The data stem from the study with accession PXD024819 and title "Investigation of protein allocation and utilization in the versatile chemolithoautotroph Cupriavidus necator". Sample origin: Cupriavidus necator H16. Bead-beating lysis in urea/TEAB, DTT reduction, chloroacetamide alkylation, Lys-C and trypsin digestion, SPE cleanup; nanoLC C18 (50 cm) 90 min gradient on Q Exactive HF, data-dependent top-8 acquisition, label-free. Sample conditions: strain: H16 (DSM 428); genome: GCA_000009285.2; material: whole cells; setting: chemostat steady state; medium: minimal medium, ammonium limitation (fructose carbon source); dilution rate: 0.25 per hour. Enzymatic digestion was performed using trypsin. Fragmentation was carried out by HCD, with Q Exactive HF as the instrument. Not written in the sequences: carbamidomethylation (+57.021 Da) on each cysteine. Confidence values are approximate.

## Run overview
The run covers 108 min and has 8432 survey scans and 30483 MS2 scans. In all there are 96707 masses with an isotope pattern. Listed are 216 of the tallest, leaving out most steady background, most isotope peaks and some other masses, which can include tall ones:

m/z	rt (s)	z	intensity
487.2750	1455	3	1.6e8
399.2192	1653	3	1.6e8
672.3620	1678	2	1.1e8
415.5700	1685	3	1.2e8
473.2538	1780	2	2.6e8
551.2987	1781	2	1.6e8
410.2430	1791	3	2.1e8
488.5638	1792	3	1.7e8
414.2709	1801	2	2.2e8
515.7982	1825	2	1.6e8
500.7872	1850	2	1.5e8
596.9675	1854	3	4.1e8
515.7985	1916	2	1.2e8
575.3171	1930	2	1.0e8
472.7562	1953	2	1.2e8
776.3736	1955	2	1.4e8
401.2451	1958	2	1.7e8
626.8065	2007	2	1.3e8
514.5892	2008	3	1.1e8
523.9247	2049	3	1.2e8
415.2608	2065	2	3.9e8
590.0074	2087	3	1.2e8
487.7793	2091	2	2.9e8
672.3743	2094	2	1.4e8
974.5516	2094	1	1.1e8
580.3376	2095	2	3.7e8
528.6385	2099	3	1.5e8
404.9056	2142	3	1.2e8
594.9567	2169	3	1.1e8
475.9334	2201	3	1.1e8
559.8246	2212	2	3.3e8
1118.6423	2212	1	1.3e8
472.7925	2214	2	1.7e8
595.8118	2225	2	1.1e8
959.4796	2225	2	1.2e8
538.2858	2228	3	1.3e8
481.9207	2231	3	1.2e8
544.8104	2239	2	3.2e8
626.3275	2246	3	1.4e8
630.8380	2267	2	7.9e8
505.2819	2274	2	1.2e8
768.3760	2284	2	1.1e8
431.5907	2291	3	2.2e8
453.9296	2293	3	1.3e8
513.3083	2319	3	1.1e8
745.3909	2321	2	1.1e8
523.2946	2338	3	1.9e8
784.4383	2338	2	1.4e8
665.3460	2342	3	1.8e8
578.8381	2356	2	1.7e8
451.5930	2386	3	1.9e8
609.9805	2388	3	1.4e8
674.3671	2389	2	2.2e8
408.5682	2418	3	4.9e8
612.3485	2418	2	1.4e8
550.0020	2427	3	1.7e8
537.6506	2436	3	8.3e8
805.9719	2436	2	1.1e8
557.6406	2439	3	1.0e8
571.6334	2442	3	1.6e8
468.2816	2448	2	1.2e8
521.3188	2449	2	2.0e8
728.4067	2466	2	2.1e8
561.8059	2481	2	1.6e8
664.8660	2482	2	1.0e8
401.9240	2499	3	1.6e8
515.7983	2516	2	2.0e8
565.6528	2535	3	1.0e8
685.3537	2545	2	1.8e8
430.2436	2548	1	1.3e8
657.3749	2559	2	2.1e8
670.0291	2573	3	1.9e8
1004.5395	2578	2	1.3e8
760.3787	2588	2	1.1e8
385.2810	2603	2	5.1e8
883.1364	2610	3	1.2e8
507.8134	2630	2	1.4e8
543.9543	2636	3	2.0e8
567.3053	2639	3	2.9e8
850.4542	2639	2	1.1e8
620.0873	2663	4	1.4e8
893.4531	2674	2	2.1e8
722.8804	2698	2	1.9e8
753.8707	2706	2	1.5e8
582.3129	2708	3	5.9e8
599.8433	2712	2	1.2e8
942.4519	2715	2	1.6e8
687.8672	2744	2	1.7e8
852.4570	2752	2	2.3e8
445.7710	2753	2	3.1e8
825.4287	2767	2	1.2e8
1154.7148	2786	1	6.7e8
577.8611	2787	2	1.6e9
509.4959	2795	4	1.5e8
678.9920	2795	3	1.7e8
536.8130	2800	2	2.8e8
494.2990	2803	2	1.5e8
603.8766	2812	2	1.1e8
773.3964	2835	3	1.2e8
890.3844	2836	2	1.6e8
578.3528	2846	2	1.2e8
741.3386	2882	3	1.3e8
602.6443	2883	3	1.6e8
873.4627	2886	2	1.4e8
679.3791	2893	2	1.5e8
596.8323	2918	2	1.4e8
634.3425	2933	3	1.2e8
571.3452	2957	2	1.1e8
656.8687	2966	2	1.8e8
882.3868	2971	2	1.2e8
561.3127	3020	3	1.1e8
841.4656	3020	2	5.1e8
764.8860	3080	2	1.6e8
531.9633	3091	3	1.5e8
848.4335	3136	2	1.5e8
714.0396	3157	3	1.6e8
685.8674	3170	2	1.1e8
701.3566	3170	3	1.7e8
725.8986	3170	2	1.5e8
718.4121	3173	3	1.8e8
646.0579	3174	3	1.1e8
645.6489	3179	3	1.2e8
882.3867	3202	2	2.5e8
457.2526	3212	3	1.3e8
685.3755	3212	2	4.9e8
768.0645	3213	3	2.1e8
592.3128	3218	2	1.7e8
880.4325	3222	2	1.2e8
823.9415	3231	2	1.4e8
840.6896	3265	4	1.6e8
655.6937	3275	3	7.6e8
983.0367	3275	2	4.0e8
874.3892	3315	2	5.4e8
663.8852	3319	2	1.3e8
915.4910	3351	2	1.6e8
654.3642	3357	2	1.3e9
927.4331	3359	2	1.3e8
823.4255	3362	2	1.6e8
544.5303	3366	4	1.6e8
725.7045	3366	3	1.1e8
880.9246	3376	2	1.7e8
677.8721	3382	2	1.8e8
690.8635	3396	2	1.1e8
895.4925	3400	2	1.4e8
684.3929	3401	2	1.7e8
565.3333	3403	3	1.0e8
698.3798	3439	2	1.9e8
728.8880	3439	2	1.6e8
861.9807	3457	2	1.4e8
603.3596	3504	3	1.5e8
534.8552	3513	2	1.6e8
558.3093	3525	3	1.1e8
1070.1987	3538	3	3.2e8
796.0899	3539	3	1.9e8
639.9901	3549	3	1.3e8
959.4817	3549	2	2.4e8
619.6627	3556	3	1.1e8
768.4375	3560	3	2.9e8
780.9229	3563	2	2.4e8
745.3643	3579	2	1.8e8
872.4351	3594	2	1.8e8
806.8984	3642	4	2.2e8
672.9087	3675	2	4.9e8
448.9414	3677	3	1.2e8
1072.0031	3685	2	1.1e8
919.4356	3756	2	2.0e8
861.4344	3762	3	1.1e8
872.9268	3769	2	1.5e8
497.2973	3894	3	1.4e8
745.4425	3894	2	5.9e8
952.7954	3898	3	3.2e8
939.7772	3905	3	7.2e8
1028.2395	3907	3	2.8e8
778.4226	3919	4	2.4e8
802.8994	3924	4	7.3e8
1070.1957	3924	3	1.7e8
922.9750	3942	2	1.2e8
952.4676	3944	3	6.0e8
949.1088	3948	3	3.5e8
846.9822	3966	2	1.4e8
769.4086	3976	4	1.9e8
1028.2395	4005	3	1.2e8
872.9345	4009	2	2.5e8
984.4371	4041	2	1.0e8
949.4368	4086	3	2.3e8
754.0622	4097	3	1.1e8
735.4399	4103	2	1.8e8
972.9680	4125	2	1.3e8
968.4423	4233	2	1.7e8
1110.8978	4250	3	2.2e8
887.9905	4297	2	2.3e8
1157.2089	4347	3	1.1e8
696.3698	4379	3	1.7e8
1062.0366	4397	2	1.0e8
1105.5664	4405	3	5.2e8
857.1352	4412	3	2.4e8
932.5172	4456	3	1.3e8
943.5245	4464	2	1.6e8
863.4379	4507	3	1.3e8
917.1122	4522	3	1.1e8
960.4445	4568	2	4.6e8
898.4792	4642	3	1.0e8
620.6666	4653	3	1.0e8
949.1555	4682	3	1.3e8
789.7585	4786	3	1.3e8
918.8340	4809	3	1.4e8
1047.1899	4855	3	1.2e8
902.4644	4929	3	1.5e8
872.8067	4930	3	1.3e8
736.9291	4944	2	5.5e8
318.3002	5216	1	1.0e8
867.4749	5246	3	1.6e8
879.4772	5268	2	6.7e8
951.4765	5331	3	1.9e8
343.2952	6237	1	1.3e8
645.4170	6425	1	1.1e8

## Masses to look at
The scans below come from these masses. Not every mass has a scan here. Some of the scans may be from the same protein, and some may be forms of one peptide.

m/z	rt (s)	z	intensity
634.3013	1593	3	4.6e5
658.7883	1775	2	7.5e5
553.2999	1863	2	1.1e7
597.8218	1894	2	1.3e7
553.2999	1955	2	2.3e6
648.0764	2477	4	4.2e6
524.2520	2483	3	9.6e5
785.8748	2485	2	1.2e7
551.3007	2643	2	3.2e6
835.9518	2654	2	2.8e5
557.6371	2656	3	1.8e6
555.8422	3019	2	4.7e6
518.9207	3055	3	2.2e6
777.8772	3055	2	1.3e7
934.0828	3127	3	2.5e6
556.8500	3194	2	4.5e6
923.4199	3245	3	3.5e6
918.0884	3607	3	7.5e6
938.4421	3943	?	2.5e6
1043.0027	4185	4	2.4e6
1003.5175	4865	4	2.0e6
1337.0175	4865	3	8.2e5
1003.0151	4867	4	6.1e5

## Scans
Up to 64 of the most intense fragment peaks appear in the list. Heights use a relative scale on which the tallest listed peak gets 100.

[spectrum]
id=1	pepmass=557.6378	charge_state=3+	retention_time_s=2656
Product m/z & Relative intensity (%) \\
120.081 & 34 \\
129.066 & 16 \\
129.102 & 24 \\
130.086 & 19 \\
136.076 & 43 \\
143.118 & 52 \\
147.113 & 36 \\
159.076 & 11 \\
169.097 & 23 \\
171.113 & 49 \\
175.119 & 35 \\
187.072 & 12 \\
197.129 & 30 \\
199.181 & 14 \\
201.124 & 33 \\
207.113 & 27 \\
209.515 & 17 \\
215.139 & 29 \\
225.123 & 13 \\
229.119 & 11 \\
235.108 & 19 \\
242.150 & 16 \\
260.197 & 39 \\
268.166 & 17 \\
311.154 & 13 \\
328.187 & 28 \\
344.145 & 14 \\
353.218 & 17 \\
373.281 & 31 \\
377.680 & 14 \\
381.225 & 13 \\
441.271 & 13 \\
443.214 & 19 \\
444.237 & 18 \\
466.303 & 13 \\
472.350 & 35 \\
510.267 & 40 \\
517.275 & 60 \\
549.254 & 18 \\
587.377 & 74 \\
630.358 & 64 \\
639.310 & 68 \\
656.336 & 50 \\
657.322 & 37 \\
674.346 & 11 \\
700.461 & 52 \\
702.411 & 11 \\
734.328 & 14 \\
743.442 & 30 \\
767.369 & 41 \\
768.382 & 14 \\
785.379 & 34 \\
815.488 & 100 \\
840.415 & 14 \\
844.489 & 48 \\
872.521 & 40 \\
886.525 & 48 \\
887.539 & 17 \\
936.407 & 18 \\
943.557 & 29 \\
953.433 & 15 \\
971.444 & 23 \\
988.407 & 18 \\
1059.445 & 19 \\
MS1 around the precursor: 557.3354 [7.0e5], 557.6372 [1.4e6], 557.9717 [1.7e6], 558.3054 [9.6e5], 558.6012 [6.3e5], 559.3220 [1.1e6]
Interpreted peaks: 129.102 [y1-H2O]; 130.086 [y1-NH3]; 147.113 [y1]; 159.076 [internal AD-CO]; 187.072 [internal AD]; 201.124 [internal DL-CO]; 215.139 [a2]; 225.123 [b2-H2O]; 229.119 [internal DL]; 260.197 [y2]; 328.187 [internal LDV]; 344.145 [internal DLD]; 373.281 [y3]; 381.225 [b3-H2O]; 441.271 [internal LDVL]; 443.214 [internal DLDV]; 472.350 [y4]; 510.267 [b4-H2O]; 587.377 [y5]; 639.310 [b5-H2O]; 657.322 [b5]; 700.461 [y6]; 767.369 [b6-H2O]; 785.379 [b6]; 815.488 [y7]; 886.525 [y8]; 953.433 [b8-H2O]; 971.444 [b8]
Likeliest peptide: ELREEQADLDVLLK
ID confidence: confident

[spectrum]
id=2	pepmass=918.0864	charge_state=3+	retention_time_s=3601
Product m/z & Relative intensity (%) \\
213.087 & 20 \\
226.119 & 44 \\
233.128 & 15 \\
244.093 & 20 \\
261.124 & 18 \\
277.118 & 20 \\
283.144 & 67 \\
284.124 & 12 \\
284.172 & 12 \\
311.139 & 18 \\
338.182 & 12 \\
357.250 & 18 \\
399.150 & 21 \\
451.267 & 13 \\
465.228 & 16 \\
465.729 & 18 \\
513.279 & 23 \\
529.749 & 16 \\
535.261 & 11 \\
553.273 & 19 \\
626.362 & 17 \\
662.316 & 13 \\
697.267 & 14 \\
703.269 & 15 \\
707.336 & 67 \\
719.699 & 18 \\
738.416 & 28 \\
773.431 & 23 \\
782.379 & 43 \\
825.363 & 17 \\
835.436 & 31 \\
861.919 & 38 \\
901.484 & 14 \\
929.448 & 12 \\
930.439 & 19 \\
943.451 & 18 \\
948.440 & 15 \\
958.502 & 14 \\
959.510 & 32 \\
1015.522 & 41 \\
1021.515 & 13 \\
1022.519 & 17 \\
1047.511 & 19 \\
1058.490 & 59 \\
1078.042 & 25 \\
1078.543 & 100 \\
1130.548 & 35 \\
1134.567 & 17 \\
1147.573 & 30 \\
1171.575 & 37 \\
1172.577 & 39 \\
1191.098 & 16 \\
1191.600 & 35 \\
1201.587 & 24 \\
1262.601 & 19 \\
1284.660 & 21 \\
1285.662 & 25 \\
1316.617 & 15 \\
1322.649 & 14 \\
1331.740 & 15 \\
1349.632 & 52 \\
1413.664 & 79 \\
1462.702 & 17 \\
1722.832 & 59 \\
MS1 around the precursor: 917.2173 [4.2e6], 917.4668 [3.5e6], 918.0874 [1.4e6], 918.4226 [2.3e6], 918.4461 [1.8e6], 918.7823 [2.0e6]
Interpreted peaks: 244.093 [internal DGA]; 283.144 [a2]; 284.172 [y2]; 311.139 [b2]; 513.279 [y4]; 626.362 [y5]; 773.431 [y6]; 861.919 [y14++]; 943.451 [y15++]; 959.510 [y7]; 1130.548 [y9-NH3]; 1147.573 [y9]; 1262.601 [y10]; 1349.632 [y11]; 1722.832 [y14]
Likeliest peptide: FYQDGAANYPYLSDGMWFLTQHK
ID confidence: confident

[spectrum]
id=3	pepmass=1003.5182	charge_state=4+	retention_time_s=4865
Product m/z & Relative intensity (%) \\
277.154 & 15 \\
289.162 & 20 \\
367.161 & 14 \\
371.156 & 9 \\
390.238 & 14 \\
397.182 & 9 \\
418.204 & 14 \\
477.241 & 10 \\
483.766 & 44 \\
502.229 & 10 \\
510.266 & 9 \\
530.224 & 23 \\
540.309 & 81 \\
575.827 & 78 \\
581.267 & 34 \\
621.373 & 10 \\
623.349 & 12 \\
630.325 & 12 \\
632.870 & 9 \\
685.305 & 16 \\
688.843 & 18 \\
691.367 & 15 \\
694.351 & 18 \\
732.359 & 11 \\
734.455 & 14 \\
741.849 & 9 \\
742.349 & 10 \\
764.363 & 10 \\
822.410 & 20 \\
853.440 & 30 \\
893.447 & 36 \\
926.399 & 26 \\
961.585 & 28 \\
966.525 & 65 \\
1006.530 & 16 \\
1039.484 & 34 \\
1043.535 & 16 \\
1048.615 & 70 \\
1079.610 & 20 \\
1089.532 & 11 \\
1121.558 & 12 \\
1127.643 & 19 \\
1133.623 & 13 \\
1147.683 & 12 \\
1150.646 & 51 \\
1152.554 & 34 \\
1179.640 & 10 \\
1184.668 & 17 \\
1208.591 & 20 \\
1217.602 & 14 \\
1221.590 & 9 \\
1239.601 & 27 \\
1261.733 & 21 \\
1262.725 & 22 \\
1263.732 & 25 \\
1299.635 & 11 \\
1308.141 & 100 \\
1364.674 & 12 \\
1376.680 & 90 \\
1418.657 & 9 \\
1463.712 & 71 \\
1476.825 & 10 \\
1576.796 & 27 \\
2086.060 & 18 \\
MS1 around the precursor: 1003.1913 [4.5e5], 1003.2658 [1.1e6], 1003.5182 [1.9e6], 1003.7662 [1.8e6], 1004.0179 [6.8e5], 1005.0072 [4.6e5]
Interpreted peaks: 277.154 [internal IY]; 289.162 [y3]; 367.161 [internal PGPD]; 371.156 [internal PASD]; 397.182 [internal PGGGQ]; 418.204 [y4]; 510.266 [internal PGGGQI]; 530.224 [internal PGPDY]; 581.267 [y5]; 688.843 [y13++]; 694.351 [y6]; 732.359 [y14++]; 822.410 [y7]; 853.440 [b8]; 893.447 [y8]; 966.525 [b9]; 1006.530 [y9]; 1043.535 [y21++]; 1079.610 [b10]; 1121.558 [y10]; 1133.623 [b11-NH3]; 1150.646 [b11]; 1208.591 [y11]; 1263.732 [b12]; 1299.635 [y26-NH3++]; 1308.141 [y26++]; 1376.680 [y13]; 1463.712 [y14]; 1576.796 [y15]; 2086.060 [y21]
Likeliest peptide: NPNITLAELLALMPGPDYPGGGQIISPASDIAQIYEGGR at M+2
ID confidence: confident

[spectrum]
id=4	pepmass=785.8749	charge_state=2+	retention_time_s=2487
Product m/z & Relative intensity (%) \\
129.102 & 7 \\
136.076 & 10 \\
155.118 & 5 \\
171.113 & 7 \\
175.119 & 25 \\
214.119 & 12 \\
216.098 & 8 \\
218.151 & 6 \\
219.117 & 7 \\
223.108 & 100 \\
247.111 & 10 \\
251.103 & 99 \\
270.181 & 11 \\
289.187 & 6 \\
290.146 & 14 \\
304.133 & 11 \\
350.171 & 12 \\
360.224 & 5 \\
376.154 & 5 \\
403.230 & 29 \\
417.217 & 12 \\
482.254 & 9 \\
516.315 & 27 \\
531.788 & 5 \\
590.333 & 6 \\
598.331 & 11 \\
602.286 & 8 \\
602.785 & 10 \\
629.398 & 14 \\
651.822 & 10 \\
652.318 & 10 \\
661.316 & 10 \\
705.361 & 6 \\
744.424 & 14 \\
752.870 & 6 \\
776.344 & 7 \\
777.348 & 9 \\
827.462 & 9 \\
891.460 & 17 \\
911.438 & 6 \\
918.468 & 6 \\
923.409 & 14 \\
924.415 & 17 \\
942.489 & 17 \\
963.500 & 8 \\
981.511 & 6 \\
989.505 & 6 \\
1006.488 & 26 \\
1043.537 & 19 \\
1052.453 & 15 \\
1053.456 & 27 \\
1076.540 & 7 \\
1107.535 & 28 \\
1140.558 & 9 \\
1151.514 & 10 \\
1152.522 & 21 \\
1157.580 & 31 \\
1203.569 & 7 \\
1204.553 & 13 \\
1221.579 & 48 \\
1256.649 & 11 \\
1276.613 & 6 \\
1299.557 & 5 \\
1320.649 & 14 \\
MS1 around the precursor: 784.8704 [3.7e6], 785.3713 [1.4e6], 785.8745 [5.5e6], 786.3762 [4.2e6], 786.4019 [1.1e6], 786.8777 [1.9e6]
Interpreted peaks: 136.076 [imm Y]; 175.119 [y1]; 214.119 [internal VN]; 216.098 [internal NT]; 223.108 [a2]; 251.103 [b2]; 290.146 [y2]; 350.171 [b3]; 376.154 [internal M(ox)DI]; 403.230 [y3]; 516.315 [y4]; 602.286 [y10-H2O++]; 602.785 [y10-NH3++]; 629.398 [y5]; 651.822 [y11-H2O++]; 652.318 [y11-NH3++]; 744.424 [y6]; 827.462 [y7-CH4SO]; 891.460 [y7]; 942.489 [y8-CH4SO]; 1006.488 [y8]; 1043.537 [y9-CH4SO]; 1107.535 [y9]; 1157.580 [y10-CH4SO]; 1203.569 [y10-H2O]; 1204.553 [y10-NH3]; 1221.579 [y10]; 1256.649 [y11-CH4SO]; 1320.649 [y11]
Likeliest peptide: SYVNTDM(ox)DIILDR
ID confidence: confident
Likely co-fragmented peptide: IGVM(ox)VEFDGDEAAAK, charge 2, m/z 784.37; its peaks: 171.113 [b2]; 218.151 [y2]; 270.181 [b3]; 289.187 [y3]; 360.224 [y4]; 417.217 [b4]; 661.316 [y7]; 776.344 [y8]; 923.409 [y9]; 1052.453 [y10]

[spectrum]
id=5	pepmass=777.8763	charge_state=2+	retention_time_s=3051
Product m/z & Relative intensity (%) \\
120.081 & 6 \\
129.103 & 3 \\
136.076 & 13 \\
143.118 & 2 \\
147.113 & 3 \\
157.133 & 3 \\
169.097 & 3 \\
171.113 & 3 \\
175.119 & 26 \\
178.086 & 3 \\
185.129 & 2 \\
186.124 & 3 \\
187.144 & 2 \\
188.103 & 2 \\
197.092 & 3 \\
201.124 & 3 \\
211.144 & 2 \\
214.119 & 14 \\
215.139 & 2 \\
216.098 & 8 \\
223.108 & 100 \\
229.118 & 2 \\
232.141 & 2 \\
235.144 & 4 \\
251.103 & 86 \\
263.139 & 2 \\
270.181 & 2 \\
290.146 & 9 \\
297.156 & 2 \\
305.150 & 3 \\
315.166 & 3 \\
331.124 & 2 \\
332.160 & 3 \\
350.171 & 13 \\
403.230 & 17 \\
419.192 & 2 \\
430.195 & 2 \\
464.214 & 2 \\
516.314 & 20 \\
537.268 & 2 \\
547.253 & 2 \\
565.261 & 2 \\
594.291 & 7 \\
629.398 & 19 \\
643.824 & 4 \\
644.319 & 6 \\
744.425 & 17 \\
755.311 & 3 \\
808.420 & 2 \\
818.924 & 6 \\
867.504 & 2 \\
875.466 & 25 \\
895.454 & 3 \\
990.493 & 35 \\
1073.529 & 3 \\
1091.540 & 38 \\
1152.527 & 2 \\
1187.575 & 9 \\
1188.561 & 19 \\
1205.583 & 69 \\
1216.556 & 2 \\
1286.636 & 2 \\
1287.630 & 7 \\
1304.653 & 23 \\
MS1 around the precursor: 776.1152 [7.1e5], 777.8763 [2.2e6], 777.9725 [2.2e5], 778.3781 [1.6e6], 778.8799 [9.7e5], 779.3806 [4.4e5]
Compared with scan 4, this peptide measures about 16.00 Da lighter. Shared peaks include that scan's b2, b3, y1, y2, y3, y4, y5 and y6. Shifted by that mass: scan 4's y7 to 875.466, y8 to 990.493, y9 to 1091.540, y10 to 1205.583, y11 to 1304.653.
Interpreted peaks: 136.076 [imm Y]; 175.119 [y1]; 186.124 [internal VN-CO]; 188.103 [internal NT-CO]; 201.124 [internal DI-CO]; 214.119 [internal VN]; 216.098 [internal NT]; 223.108 [a2]; 229.118 [internal DI]; 235.144 [internal YV-CO]; 251.103 [b2]; 263.139 [internal YV]; 290.146 [y2]; 297.156 [internal VNT-H2O]; 315.166 [internal VNT]; 331.124 [internal NTD]; 332.160 [b3-H2O]; 350.171 [b3]; 403.230 [y3]; 430.195 [internal VNTD]; 464.214 [b4]; 516.314 [y4]; 537.268 [y9-H2O++]; 547.253 [b5-H2O]; 565.261 [b5]; 594.291 [y10-H2O++]; 629.398 [y5]; 643.824 [y11-H2O++]; 644.319 [y11-NH3++]; 744.425 [y6]; 875.466 [y7]; 990.493 [y8]; 1073.529 [y9-H2O]; 1091.540 [y9]; 1152.527 [b10]; 1187.575 [y10-H2O]; 1188.561 [y10-NH3]; 1205.583 [y10]; 1286.636 [y11-H2O]; 1287.630 [y11-NH3]; 1304.653 [y11]
Likeliest peptide: SYVNTDMDIILDR
ID confidence: confident

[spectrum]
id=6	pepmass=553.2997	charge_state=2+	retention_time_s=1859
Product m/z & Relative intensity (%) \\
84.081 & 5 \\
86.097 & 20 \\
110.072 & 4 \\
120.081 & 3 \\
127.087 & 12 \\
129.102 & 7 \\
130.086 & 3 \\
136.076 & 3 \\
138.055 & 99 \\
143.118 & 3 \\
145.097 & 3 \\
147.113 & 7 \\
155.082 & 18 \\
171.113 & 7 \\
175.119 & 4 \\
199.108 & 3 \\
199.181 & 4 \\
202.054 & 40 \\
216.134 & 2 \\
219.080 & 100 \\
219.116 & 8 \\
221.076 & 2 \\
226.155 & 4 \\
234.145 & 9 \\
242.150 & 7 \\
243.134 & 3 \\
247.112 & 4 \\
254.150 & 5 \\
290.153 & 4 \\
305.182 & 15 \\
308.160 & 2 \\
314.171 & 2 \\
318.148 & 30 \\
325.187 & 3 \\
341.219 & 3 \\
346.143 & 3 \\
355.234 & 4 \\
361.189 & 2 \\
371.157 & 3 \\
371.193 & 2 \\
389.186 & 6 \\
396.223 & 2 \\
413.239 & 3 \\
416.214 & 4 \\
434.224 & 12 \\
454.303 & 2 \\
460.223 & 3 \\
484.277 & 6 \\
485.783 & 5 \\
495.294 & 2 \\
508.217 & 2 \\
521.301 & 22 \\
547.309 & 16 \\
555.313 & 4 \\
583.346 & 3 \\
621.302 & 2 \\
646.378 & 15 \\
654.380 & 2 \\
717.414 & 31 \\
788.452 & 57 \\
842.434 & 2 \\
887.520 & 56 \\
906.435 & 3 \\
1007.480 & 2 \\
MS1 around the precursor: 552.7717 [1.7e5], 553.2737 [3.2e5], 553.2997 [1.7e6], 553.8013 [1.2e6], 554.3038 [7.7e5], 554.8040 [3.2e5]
Interpreted peaks: 84.081 [imm K-NH3]; 86.097 [imm L/I]; 129.102 [y1-H2O]; 130.086 [y1-NH3]; 143.118 [internal VA-CO]; 147.113 [y1]; 155.082 [b2-CH4SO]; 171.113 [internal VA]; 216.134 [y2-H2O]; 219.080 [b2]; 219.116 [internal M(ox)V-CO]; 234.145 [y2]; 242.150 [internal VAA]; 243.134 [internal LE]; 247.112 [internal M(ox)V]; 254.150 [b3-CH4SO]; 290.153 [a3]; 305.182 [y3]; 314.171 [internal LEA]; 318.148 [b3]; 325.187 [b4-CH4SO]; 341.219 [internal VAAV]; 355.234 [internal AAVL]; 361.189 [a4]; 389.186 [b4]; 396.223 [b5-CH4SO]; 413.239 [internal AVLE]; 416.214 [y4-H2O]; 434.224 [y4]; 460.223 [b5]; 495.294 [b6-CH4SO]; 521.301 [parent-CH4SO++]; 547.309 [y5]; 646.378 [y6]; 717.414 [y7]; 788.452 [y8]; 887.520 [y9]
Likeliest peptide: AM(ox)VAAVLEASK
ID confidence: confident

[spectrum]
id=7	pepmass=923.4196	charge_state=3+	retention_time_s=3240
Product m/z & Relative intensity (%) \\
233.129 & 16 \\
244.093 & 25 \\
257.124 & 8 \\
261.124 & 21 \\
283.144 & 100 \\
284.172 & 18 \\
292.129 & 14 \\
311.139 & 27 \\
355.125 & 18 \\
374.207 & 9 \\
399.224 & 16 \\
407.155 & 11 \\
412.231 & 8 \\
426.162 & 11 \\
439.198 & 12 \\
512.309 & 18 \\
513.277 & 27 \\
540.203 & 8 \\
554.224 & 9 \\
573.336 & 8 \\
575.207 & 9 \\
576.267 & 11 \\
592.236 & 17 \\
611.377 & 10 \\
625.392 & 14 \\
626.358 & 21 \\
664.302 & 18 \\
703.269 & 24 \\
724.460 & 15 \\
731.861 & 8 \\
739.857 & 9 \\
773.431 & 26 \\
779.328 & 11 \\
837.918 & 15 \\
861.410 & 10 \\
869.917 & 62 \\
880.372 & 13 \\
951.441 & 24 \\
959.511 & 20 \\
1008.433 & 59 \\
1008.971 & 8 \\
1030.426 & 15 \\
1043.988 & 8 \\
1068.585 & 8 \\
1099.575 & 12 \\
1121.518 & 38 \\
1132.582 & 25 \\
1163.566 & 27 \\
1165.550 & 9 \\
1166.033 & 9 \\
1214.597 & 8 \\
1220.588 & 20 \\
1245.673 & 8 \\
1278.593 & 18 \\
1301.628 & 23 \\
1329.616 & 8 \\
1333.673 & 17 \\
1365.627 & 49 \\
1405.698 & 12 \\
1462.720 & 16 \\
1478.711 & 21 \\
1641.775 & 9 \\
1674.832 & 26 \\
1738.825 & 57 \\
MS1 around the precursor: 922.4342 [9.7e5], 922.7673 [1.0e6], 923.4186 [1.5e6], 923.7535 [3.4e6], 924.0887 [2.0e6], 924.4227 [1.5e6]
Compared with scan 2, the neutral mass is about 16.00 Da heavier. The peaks in common include that scan's b2, y2, y4, y5, y6 and y7. Shifted by that mass, divided by the ion's charge: scan 2's y9 to 1163.566, y10 to 1278.593, y11 to 1365.627, y14 to 1738.825, y14++ to 869.917.
Interpreted peaks: 233.129 [internal YP-CO]; 244.093 [internal QD]; 257.124 [internal AAN]; 261.124 [internal YP]; 283.144 [a2]; 284.172 [y2]; 292.129 [internal YQ]; 311.139 [b2]; 374.207 [internal PYL]; 407.155 [internal YQD]; 412.231 [y3]; 439.198 [b3]; 513.277 [y4]; 554.224 [b4]; 576.267 [internal PYLSD]; 626.358 [y5]; 739.857 [y12++]; 773.431 [y6]; 837.918 [y14-CH4SO++]; 861.410 [y14-NH3++]; 869.917 [y14++]; 951.441 [y15++]; 959.511 [y7]; 1030.426 [b9]; 1043.988 [y17++]; 1099.575 [y9-CH4SO]; 1163.566 [y9]; 1214.597 [y10-CH4SO]; 1278.593 [y10]; 1301.628 [y11-CH4SO]; 1365.627 [y11]; 1478.711 [y12]; 1641.775 [y13]; 1674.832 [y14-CH4SO]; 1738.825 [y14]
Likeliest peptide: FYQDGAANYPYLSDGM(ox)WFLTQHK
ID confidence: confident

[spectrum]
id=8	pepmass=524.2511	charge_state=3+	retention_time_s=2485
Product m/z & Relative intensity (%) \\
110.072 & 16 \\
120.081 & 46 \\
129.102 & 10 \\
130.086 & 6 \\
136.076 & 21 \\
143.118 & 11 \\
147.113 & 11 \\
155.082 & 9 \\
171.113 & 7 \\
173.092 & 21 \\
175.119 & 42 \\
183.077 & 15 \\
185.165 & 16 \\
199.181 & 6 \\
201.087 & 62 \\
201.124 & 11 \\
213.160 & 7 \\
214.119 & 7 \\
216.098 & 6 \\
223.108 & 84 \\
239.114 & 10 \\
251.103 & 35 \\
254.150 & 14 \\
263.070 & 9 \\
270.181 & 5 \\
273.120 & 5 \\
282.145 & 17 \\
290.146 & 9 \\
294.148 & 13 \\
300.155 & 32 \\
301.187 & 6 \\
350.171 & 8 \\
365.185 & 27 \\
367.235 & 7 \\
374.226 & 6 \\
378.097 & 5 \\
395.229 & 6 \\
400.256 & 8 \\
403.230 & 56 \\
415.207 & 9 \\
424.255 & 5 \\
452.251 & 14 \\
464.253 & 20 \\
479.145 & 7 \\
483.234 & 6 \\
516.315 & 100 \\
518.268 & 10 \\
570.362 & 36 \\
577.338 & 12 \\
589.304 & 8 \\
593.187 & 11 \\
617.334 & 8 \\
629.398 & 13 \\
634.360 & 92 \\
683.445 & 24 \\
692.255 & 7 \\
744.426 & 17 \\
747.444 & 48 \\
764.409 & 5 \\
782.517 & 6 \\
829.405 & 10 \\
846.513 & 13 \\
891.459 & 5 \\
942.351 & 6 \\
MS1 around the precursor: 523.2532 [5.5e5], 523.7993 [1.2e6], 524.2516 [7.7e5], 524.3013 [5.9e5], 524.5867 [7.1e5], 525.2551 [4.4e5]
Same neutral mass as scan 4, in a different charge state and at about the same time. The peaks in common include that scan's b3, y1, y2, y3, y4, y5, y6 and y7.
Interpreted peaks: 136.076 [imm Y]; 175.119 [y1]; 223.108 [a2]; 251.103 [b2]; 273.120 [y2-NH3]; 290.146 [y2]; 350.171 [b3]; 378.097 [internal DM(ox)D]; 403.230 [y3]; 479.145 [internal TDM(ox)D]; 516.315 [y4]; 629.398 [y5]; 744.426 [y6]; 891.459 [y7]; 942.351 [b8]
Likeliest peptide: SYVNTDM(ox)DIILDR
ID confidence: confident
Likely co-fragmented peptide: EAVLGLVAM(ox)K, charge 2, m/z 523.80; its peaks: 147.113 [y1]; 201.087 [b2]; 294.148 [y2]; 300.155 [b3]; 365.185 [y3]; 464.253 [y4]; 577.338 [y5]; 634.360 [y6]; 747.444 [y7]; 846.513 [y8]

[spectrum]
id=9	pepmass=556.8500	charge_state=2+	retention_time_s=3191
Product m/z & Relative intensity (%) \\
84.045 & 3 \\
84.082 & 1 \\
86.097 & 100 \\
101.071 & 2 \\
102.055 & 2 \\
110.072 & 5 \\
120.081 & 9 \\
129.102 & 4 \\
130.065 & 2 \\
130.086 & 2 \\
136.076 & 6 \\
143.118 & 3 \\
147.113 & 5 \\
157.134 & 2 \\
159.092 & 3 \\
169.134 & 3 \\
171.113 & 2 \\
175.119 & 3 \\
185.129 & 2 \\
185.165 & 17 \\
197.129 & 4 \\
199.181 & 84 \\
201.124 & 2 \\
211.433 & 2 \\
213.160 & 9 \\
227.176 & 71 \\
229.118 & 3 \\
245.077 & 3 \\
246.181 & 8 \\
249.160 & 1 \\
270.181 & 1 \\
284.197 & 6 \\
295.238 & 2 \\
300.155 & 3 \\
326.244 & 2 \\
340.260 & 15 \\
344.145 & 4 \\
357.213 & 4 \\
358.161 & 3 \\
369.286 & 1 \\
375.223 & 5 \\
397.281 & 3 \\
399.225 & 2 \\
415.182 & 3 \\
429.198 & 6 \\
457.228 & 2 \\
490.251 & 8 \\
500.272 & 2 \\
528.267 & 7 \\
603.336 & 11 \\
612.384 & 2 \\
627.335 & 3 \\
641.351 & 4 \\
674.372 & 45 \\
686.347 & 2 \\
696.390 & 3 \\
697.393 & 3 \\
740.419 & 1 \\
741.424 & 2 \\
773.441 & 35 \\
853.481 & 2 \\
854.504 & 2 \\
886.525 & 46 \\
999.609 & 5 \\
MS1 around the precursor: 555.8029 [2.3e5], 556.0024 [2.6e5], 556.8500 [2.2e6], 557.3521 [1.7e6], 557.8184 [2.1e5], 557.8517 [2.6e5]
Interpreted peaks: 84.045 [imm E-H2O]; 84.082 [imm K-NH3]; 86.097 [imm L/I]; 102.055 [imm E]; 129.102 [y1-H2O]; 130.086 [y1-NH3]; 143.118 [internal VA-CO]; 147.113 [y1]; 157.134 [internal AL-CO]; 171.113 [internal VA]; 185.129 [internal AL]; 185.165 [internal LV-CO]; 199.181 [a2]; 201.124 [internal LD-CO]; 213.160 [internal LV]; 227.176 [b2]; 229.118 [internal LD]; 245.077 [internal DE]; 246.181 [y2]; 284.197 [internal LVA]; 300.155 [internal ALD]; 326.244 [internal LLV]; 340.260 [b3]; 344.145 [internal DEV]; 357.213 [y3-H2O]; 358.161 [internal LDE]; 375.223 [y3]; 397.281 [internal LLVA]; 399.225 [internal VALD]; 429.198 [internal ALDE]; 457.228 [internal LDEV]; 490.251 [y4]; 603.336 [y5]; 674.372 [y6]; 773.441 [y7]; 886.525 [y8]; 999.609 [y9]
Likeliest peptide: LLLVALDEVK
ID confidence: confident

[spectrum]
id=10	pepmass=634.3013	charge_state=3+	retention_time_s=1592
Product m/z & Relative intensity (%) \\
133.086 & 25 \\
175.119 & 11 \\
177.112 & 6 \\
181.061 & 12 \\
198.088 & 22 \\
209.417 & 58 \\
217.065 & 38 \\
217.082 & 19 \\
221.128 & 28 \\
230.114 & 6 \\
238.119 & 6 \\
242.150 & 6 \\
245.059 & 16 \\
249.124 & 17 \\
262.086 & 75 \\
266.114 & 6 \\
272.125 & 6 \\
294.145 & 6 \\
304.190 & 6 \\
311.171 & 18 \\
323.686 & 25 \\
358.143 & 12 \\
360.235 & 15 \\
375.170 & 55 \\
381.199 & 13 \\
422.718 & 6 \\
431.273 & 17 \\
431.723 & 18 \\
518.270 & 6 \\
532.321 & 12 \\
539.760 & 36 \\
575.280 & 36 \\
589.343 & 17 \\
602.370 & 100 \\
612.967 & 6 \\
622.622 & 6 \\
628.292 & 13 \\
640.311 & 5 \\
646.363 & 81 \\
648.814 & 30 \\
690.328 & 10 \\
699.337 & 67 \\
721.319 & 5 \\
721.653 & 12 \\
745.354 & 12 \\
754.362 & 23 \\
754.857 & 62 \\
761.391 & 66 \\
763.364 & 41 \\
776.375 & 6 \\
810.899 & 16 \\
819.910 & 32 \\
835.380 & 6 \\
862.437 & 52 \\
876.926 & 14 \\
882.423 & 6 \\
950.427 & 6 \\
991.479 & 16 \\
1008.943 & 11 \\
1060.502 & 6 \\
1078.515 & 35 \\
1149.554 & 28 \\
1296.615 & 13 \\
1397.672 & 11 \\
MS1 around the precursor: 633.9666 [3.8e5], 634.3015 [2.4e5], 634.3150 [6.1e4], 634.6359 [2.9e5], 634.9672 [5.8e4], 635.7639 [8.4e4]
Interpreted peaks: 198.088 [b2-CH4SO]; 217.082 [internal SE]; 221.128 [internal TF-CO]; 230.114 [internal QT]; 242.150 [internal LQ]; 245.059 [b2-NH3]; 249.124 [internal TF]; 262.086 [b2]; 311.171 [b3-CH4SO]; 323.686 [y7++]; 358.143 [b3-NH3]; 360.235 [y3]; 375.170 [b3]; 381.199 [y8++]; 422.718 [y9-H2O++]; 431.273 [y4]; 431.723 [y9++]; 532.321 [y5]; 539.760 [y11++]; 575.280 [y12++]; 589.343 [y6]; 628.292 [parent-NH3+++]; 646.363 [y7]; 648.814 [y13++]; 690.328 [y14-H2O++]; 699.337 [y14++]; 754.362 [y15-H2O++]; 754.857 [y15-NH3++]; 761.391 [y8]; 763.364 [y15++]; 810.899 [y16-H2O++]; 819.910 [y16++]; 862.437 [y9]; 876.926 [y17++]; 991.479 [y10]; 1060.502 [y11-H2O]; 1078.515 [y11]; 1149.554 [y12]; 1296.615 [y13]; 1397.672 [y14]
Likeliest peptide: M(ox)NLQTFASETDGGTAGRK at M+1
ID confidence: confident

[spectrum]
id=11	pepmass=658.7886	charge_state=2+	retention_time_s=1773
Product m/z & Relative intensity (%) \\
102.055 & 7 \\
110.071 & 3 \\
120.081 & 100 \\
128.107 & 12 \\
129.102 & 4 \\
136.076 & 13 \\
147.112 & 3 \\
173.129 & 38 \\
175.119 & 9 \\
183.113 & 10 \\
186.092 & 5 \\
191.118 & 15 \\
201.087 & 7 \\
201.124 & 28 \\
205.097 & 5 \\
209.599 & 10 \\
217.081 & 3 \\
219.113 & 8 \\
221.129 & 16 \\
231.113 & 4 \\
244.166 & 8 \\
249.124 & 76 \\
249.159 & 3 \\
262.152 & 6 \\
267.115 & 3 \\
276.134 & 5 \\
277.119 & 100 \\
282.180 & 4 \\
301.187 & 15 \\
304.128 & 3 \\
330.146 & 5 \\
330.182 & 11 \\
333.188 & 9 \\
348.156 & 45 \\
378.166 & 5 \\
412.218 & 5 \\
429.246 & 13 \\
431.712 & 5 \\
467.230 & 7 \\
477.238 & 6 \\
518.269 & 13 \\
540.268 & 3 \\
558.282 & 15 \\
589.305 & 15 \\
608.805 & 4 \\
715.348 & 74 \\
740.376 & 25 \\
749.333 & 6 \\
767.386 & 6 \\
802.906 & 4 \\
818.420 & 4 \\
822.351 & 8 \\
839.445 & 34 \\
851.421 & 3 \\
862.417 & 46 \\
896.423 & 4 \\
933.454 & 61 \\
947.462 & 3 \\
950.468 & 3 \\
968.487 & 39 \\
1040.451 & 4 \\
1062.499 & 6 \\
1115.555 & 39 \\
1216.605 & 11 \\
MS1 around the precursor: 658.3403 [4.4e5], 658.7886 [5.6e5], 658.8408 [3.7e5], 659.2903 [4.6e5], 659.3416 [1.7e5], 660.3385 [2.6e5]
Interpreted peaks: -
Likeliest peptide: not identified

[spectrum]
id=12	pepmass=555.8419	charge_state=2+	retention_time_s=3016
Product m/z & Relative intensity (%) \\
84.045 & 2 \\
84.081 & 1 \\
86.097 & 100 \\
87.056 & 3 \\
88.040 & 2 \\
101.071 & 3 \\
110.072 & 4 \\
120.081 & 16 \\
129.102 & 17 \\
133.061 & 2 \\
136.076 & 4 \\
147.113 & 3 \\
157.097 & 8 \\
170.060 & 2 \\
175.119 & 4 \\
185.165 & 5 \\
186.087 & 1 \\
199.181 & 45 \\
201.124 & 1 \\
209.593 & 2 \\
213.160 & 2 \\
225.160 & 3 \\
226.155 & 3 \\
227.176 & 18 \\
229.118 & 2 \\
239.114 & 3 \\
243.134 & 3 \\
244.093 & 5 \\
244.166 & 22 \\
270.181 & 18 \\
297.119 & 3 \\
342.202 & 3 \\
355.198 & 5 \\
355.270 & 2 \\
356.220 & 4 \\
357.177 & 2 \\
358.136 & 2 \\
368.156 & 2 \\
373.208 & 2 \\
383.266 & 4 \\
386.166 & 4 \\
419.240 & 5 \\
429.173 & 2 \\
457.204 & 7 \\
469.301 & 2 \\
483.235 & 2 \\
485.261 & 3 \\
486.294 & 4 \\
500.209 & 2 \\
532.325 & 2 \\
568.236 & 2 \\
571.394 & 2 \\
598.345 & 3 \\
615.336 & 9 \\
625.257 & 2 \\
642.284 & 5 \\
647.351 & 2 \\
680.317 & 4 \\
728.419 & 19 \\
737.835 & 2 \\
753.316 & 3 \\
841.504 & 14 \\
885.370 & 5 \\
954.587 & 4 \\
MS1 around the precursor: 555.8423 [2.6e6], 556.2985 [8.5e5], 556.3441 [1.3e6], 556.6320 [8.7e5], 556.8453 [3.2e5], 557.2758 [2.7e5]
Interpreted peaks: 84.045 [imm E-H2O]; 84.081 [imm K-NH3]; 86.097 [imm L/I]; 129.102 [a2]; 147.113 [y1]; 157.097 [b2]; 185.165 [internal VI-CO]; 199.181 [internal IL-CO]; 213.160 [internal VI]; 226.155 [y2-H2O]; 227.176 [internal IL]; 243.134 [internal IE]; 244.166 [y2]; 270.181 [b3]; 355.198 [y3-H2O]; 355.270 [a4]; 356.220 [internal LIE]; 373.208 [y3]; 383.266 [b4]; 469.301 [internal ILIE]; 485.261 [internal IELE]; 486.294 [y4]; 615.336 [y5]; 728.419 [y6]; 841.504 [y7]; 954.587 [y8]
Likeliest peptide: GVILIELEPK
ID confidence: confident

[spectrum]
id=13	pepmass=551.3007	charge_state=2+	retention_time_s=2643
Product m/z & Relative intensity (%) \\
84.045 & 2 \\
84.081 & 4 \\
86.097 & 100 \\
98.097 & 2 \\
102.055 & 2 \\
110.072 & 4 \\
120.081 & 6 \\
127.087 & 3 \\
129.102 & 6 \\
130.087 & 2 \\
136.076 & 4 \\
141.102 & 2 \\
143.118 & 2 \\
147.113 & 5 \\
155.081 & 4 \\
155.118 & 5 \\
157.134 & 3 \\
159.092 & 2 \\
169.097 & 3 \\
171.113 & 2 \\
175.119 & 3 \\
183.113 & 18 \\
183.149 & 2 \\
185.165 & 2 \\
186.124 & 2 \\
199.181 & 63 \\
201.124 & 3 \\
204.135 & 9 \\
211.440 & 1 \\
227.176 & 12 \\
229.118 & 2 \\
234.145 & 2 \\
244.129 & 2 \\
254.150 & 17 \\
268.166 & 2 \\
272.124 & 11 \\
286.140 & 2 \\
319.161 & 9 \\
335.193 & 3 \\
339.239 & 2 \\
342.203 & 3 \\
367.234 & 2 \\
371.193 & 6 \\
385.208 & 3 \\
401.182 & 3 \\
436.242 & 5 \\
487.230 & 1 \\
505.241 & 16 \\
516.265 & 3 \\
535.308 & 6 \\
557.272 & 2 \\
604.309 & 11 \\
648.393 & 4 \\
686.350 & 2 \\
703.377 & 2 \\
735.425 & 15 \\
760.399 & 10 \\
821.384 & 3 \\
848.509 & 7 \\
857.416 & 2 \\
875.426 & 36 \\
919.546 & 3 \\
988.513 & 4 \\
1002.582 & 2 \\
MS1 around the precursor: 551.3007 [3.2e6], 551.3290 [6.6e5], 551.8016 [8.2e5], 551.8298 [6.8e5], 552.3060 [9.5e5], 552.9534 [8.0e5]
Interpreted peaks: 84.081 [imm K-NH3]; 86.097 [imm L/I]; 129.102 [y1-H2O]; 130.087 [y1-NH3]; 147.113 [y1]; 159.092 [imm W]; 186.124 [y2-H2O]; 199.181 [a2]; 201.124 [internal ID-CO]; 204.135 [y2]; 227.176 [b2]; 229.118 [internal ID]; 272.124 [internal DGV]; 286.140 [internal IDG]; 319.161 [y3]; 342.203 [b3]; 371.193 [internal DGVV]; 385.208 [internal IDGV]; 401.182 [internal VWD]; 487.230 [y4-H2O]; 505.241 [y4]; 604.309 [y5]; 686.350 [y6-NH3]; 703.377 [y6]; 760.399 [y7]; 857.416 [y8-H2O]; 875.426 [y8]; 988.513 [y9]
Likeliest peptide: LIDGVVWDGK
ID confidence: confident

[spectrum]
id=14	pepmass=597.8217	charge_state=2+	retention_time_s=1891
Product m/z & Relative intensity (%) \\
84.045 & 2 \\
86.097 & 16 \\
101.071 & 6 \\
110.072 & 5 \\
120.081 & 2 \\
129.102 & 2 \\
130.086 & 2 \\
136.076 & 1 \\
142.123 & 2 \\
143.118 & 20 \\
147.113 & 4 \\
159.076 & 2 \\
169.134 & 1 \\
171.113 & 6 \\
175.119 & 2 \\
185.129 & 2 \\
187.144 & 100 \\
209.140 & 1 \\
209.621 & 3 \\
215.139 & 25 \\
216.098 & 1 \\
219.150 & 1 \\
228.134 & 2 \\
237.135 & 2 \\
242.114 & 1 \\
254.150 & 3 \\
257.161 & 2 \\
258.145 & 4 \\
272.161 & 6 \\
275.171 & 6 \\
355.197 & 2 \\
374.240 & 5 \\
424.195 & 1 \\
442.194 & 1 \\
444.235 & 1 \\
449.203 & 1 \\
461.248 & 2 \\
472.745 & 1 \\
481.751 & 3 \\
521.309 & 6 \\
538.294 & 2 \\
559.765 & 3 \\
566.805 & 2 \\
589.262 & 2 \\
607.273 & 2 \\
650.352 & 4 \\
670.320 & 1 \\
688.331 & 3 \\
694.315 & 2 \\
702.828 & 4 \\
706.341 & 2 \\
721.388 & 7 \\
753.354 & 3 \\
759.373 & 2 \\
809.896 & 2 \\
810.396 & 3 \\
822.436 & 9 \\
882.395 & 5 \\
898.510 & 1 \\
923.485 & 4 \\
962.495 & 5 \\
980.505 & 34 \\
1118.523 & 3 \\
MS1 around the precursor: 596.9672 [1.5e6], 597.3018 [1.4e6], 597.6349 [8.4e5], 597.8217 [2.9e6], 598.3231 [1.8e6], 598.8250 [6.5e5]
Interpreted peaks: 84.045 [imm E-H2O]; 86.097 [imm L/I]; 101.071 [imm Q]; 120.081 [imm F]; 129.102 [y1-H2O]; 130.086 [y1-NH3]; 147.113 [y1]; 159.076 [internal GT]; 187.144 [a2]; 215.139 [b2]; 228.134 [internal VQ]; 254.150 [b3-H2O]; 257.161 [y2-H2O]; 258.145 [y2-NH3]; 272.161 [b3]; 275.171 [y2]; 355.197 [b4-H2O]; 374.240 [y3]; 449.203 [internal TAEF]; 481.751 [y9-H2O++]; 521.309 [y4]; 538.294 [y10-H2O++]; 650.352 [y5]; 721.388 [y6]; 822.436 [y7]; 923.485 [y8]; 962.495 [y9-H2O]; 980.505 [y9]
Likeliest peptide: TLGTTAEFVQK
ID confidence: confident
Likely co-fragmented peptide: GITINTAHVEYETANR, charge 3, m/z 596.97; its peaks: 171.113 [b2]; 175.119 [y1]; 461.248 [y4]; 753.354 [y6]; 882.395 [y7]; 1118.523 [y9]

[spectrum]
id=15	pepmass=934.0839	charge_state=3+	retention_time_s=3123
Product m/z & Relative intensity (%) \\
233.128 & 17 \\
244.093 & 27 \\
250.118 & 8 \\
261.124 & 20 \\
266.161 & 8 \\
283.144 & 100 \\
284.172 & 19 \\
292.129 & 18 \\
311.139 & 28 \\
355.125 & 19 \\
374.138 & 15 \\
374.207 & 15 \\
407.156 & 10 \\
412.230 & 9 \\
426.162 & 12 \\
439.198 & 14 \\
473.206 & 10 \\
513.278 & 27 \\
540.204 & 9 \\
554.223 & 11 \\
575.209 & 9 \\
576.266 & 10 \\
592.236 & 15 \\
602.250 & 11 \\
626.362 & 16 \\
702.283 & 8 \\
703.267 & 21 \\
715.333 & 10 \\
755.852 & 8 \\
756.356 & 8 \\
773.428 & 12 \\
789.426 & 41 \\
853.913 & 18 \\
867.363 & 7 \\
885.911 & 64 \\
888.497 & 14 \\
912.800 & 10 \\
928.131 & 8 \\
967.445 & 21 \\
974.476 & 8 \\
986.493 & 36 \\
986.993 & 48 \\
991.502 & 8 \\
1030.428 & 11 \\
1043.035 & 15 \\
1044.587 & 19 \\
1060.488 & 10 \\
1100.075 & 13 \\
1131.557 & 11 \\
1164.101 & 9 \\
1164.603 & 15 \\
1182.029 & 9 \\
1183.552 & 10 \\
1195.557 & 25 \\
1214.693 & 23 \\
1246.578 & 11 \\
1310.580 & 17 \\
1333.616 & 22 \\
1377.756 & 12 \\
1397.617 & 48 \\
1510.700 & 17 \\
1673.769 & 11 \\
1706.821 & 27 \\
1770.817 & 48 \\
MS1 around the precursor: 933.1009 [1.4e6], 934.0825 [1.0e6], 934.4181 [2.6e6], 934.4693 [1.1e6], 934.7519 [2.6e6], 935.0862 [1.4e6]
Compared with scan 7, the neutral mass is about 31.99 Da heavier. The peaks in common include scan 7's b3, b4, b9, y2, y3, y4, y5 and y6. Shifted by that mass: that scan's y7 to 991.502, y9 to 1195.557, y10 to 1310.580, y11 to 1397.617, y12 to 1510.700.
Interpreted peaks: 233.128 [internal YP-CO]; 244.093 [internal QD]; 261.124 [internal YP]; 266.161 [y2-H2O]; 283.144 [a2]; 284.172 [y2]; 292.129 [internal YQ]; 311.139 [b2]; 374.207 [internal PYL]; 407.156 [internal YQD]; 412.230 [y3]; 439.198 [b3]; 513.278 [y4]; 554.223 [b4]; 576.266 [internal PYLSD]; 626.362 [y5]; 755.852 [y12++]; 756.356 [y12++ M+1]; 773.428 [y6]; 853.913 [y14-CH4SO++]; 867.363 [b8]; 885.911 [y14++]; 967.445 [y15++]; 974.476 [y7-NH3]; 991.502 [y7]; 1030.428 [b9]; 1131.557 [y9-CH4SO]; 1195.557 [y9]; 1246.578 [y10-CH4SO]; 1310.580 [y10]; 1333.616 [y11-CH4SO]; 1397.617 [y11]; 1510.700 [y12]; 1673.769 [y13]; 1706.821 [y14-CH4SO]; 1770.817 [y14]
Likeliest peptide: FYQDGAANYPYLSDGM(ox)W(diox)FLTQHK
ID confidence: probable

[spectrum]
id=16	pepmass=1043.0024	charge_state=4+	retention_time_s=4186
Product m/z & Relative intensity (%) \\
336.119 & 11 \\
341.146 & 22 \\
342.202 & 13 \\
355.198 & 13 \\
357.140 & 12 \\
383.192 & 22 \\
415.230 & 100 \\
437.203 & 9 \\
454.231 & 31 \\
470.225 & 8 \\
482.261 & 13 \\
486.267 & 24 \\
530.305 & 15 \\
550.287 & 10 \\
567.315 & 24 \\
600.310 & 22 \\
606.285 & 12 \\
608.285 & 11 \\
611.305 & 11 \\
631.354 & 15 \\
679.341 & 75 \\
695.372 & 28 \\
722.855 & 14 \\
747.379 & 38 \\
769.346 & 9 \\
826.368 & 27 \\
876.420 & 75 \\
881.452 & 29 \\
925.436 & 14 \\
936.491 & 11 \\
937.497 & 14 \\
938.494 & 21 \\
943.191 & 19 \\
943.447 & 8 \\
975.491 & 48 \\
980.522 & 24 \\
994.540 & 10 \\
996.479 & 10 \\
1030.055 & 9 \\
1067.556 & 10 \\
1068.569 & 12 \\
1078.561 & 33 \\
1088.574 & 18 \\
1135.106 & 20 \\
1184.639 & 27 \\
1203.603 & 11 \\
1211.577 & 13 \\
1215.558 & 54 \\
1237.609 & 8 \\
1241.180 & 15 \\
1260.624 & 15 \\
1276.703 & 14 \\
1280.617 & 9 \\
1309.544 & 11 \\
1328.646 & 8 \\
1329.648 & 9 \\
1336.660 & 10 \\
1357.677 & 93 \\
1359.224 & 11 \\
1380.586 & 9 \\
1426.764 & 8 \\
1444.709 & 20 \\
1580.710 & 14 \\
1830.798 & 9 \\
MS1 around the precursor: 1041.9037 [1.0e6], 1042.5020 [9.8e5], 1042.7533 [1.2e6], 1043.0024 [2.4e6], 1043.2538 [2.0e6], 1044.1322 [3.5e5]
Interpreted peaks: 341.146 [b3]; 342.202 [internal LVE]; 357.140 [internal SPGD]; 383.192 [internal PGDL]; 415.230 [y5]; 437.203 [b4-NH3]; 454.231 [b4]; 482.261 [internal PGDLV]; 486.267 [y6]; 550.287 [b5-NH3]; 567.315 [b5]; 600.310 [y7]; 611.305 [internal PGDLVE]; 679.341 [y14++]; 695.372 [b6]; 722.855 [y15++]; 747.379 [y8]; 876.420 [y9]; 881.452 [b7]; 975.491 [y10]; 980.522 [b8]; 1067.556 [b9]; 1088.574 [y11]; 1203.603 [y12]; 1260.624 [y13]; 1280.617 [b22++]; 1357.677 [y14]; 1444.709 [y15]
Likeliest peptide: NPELLQWVSLATLREN(deam)SSFEEDYSPGDLVEFNAPGGGK at M+2
ID confidence: probable

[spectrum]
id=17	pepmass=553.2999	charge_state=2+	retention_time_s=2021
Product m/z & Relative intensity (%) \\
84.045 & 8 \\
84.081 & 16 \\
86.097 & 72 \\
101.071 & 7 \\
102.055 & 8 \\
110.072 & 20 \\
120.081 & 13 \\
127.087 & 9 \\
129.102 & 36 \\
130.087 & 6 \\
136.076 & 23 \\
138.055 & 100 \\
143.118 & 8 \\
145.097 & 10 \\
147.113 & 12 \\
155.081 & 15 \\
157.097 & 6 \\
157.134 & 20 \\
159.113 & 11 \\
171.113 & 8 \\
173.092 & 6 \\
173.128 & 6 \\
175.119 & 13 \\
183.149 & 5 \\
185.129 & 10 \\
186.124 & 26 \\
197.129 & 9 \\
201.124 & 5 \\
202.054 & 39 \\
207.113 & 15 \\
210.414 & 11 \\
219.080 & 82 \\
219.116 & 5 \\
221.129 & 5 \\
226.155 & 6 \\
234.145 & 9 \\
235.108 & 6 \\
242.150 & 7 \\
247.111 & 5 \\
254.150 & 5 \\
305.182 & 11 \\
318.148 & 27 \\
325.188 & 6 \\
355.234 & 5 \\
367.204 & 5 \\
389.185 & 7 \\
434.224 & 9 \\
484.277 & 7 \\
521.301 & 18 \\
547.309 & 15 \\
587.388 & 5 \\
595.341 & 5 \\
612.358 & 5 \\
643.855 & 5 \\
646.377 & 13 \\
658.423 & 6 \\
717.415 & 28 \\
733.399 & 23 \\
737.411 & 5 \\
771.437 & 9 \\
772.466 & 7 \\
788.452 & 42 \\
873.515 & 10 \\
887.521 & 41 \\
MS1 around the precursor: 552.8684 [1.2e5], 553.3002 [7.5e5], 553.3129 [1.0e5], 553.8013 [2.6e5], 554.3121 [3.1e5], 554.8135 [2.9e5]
The same precursor as scan 6, but 3 min later. Shared peaks include that scan's y2, y3, y4, y5, y6, y7, y8 and y9.
Interpreted peaks: 84.045 [imm E-H2O]; 84.081 [imm K-NH3]; 86.097 [imm L/I]; 102.055 [imm E]; 129.102 [y1-H2O]; 130.087 [y1-NH3]; 147.113 [y1]; 155.081 [b2-CH4SO]; 219.080 [b2]; 234.145 [y2]; 242.150 [internal VAA]; 254.150 [b3-CH4SO]; 305.182 [y3]; 318.148 [b3]; 325.188 [b4-CH4SO]; 355.234 [internal AAVL]; 389.185 [b4]; 434.224 [y4]; 521.301 [parent-CH4SO++]; 547.309 [y5]; 646.377 [y6]; 717.415 [y7]; 788.452 [y8]; 887.521 [y9]
Likeliest peptide: AM(ox)VAAVLEASK
ID confidence: confident

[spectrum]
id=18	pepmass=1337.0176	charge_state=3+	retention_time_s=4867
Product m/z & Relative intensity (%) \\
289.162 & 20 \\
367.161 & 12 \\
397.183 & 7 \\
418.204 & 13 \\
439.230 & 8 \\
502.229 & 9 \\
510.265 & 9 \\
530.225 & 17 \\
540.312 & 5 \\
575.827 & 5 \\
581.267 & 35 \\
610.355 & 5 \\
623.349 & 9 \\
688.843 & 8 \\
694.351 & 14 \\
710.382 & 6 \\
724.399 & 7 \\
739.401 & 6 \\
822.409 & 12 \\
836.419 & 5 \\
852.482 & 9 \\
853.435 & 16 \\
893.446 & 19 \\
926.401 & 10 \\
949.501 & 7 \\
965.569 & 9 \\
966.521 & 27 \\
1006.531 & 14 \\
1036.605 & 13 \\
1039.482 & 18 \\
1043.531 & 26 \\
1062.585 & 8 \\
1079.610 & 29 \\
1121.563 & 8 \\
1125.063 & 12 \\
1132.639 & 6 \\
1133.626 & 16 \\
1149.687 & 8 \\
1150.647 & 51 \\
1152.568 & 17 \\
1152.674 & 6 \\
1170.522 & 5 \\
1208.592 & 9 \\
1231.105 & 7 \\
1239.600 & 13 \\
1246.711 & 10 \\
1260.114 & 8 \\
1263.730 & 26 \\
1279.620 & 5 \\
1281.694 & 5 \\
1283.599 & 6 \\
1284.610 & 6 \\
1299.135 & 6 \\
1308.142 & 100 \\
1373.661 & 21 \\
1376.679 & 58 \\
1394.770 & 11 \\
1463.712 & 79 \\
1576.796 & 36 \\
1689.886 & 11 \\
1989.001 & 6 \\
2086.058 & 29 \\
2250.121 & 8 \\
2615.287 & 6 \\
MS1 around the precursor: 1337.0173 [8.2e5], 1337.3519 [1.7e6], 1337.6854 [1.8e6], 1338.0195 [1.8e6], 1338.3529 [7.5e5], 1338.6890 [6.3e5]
Interpreted peaks: 289.162 [y3]; 367.161 [internal PGPD]; 397.183 [internal PGGGQ]; 418.204 [y4]; 439.230 [b4]; 510.265 [internal PGGGQI]; 530.225 [internal PGPDY]; 581.267 [y5]; 610.355 [internal PNITLA]; 688.843 [y13++]; 694.351 [y6]; 724.399 [b7]; 822.409 [y7]; 836.419 [b8-NH3]; 853.435 [b8]; 893.446 [y8]; 949.501 [b9-NH3]; 966.521 [b9]; 1006.531 [y9]; 1043.531 [y21++]; 1062.585 [b10-NH3]; 1079.610 [b10]; 1121.563 [y10]; 1125.063 [y22++]; 1132.639 [b11-H2O]; 1133.626 [b11-NH3]; 1150.647 [b11]; 1208.592 [y11]; 1231.105 [y24++]; 1246.711 [b12-NH3]; 1263.730 [b12]; 1279.620 [y12]; 1299.135 [y26-H2O++]; 1308.142 [y26++]; 1373.661 [y27++]; 1376.679 [y13]; 1394.770 [b13]; 1463.712 [y14]; 1576.796 [y15]; 1689.886 [y16]; 1989.001 [y20]; 2086.058 [y21]; 2615.287 [y26]
Likeliest peptide: NPNITLAELLALMPGPDYPGGGQIISPASDIAQIYEGGR
ID confidence: confident

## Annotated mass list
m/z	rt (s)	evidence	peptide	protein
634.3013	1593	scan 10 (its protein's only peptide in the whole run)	M(ox)NLQTFASETDGGTAGRK at M+1	Peptidyl-prolyl cis-trans isomerase (Q0K7B4) (rests on one peptide)
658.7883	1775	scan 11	not assigned	-
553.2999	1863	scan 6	AM(ox)VAAVLEASK	ABC-type transporter, periplasmic component: NitT family (Q0KER1)
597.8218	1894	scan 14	TLGTTAEFVQK	ABC-type transporter, periplasmic component: NitT family (Q0KER1)
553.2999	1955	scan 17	AM(ox)VAAVLEASK	ABC-type transporter, periplasmic component: NitT family (Q0KER1)
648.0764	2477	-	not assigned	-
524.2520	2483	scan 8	SYVNTDM(ox)DIILDR	ABC-type transporter, periplasmic component: NitT family (Q0KER1)
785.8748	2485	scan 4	SYVNTDM(ox)DIILDR	ABC-type transporter, periplasmic component: NitT family (Q0KER1)
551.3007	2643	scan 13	LIDGVVWDGK	ABC-type transporter, periplasmic component: NitT family (Q0KER1)
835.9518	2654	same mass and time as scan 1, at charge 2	ELREEQADLDVLLK	parC
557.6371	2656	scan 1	ELREEQADLDVLLK	parC
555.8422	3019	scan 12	GVILIELEPK	parC
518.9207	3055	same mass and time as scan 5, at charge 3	SYVNTDMDIILDR	ABC-type transporter, periplasmic component: NitT family (Q0KER1)
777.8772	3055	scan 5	SYVNTDMDIILDR	ABC-type transporter, periplasmic component: NitT family (Q0KER1)
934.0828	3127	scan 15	FYQDGAANYPYLSDGM(ox)W(diox)FLTQHK	ABC-type transporter, periplasmic component: NitT family (Q0KER1)
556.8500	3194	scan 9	LLLVALDEVK	parC
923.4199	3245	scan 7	FYQDGAANYPYLSDGM(ox)WFLTQHK	ABC-type transporter, periplasmic component: NitT family (Q0KER1)
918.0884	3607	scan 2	FYQDGAANYPYLSDGMWFLTQHK	ABC-type transporter, periplasmic component: NitT family (Q0KER1)
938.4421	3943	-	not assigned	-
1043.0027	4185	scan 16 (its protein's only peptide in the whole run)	NPELLQWVSLATLREN(deam)SSFEEDYSPGDLVEFNAPGGGK at M+2	Peptidyl-prolyl cis-trans isomerase (Q0K7B4) (rests on one peptide)
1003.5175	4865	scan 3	NPNITLAELLALMPGPDYPGGGQIISPASDIAQIYEGGR at M+2	parC
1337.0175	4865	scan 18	NPNITLAELLALMPGPDYPGGGQIISPASDIAQIYEGGR	parC
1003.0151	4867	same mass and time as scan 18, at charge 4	NPNITLAELLALMPGPDYPGGGQIISPASDIAQIYEGGR	parC

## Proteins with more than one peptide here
- Scans 1, 3, 9, 12 and 18: 4 peptides of DNA topoisomerase 4 subunit A (parC, Q0K8C4). These scans cover residues 206-244, 470-483, 684-693 and 701-710 of its 780 residues.
- Scans 2, 4, 5, 6, 7, 8, 13, 14, 15 and 17: 5 peptides of ABC-type transporter, periplasmic component: NitT family (H16_A0359, Q0KER1). These scans cover residues 267-277, 284-294, 314-326, 347-369 and 414-423 of its 436 residues.
- Scans 10 and 16: 2 peptides of Peptidyl-prolyl cis-trans isomerase (H16_A3032, Q0K7B4). These scans cover residues 1-18 and 89-126 of its 162 residues.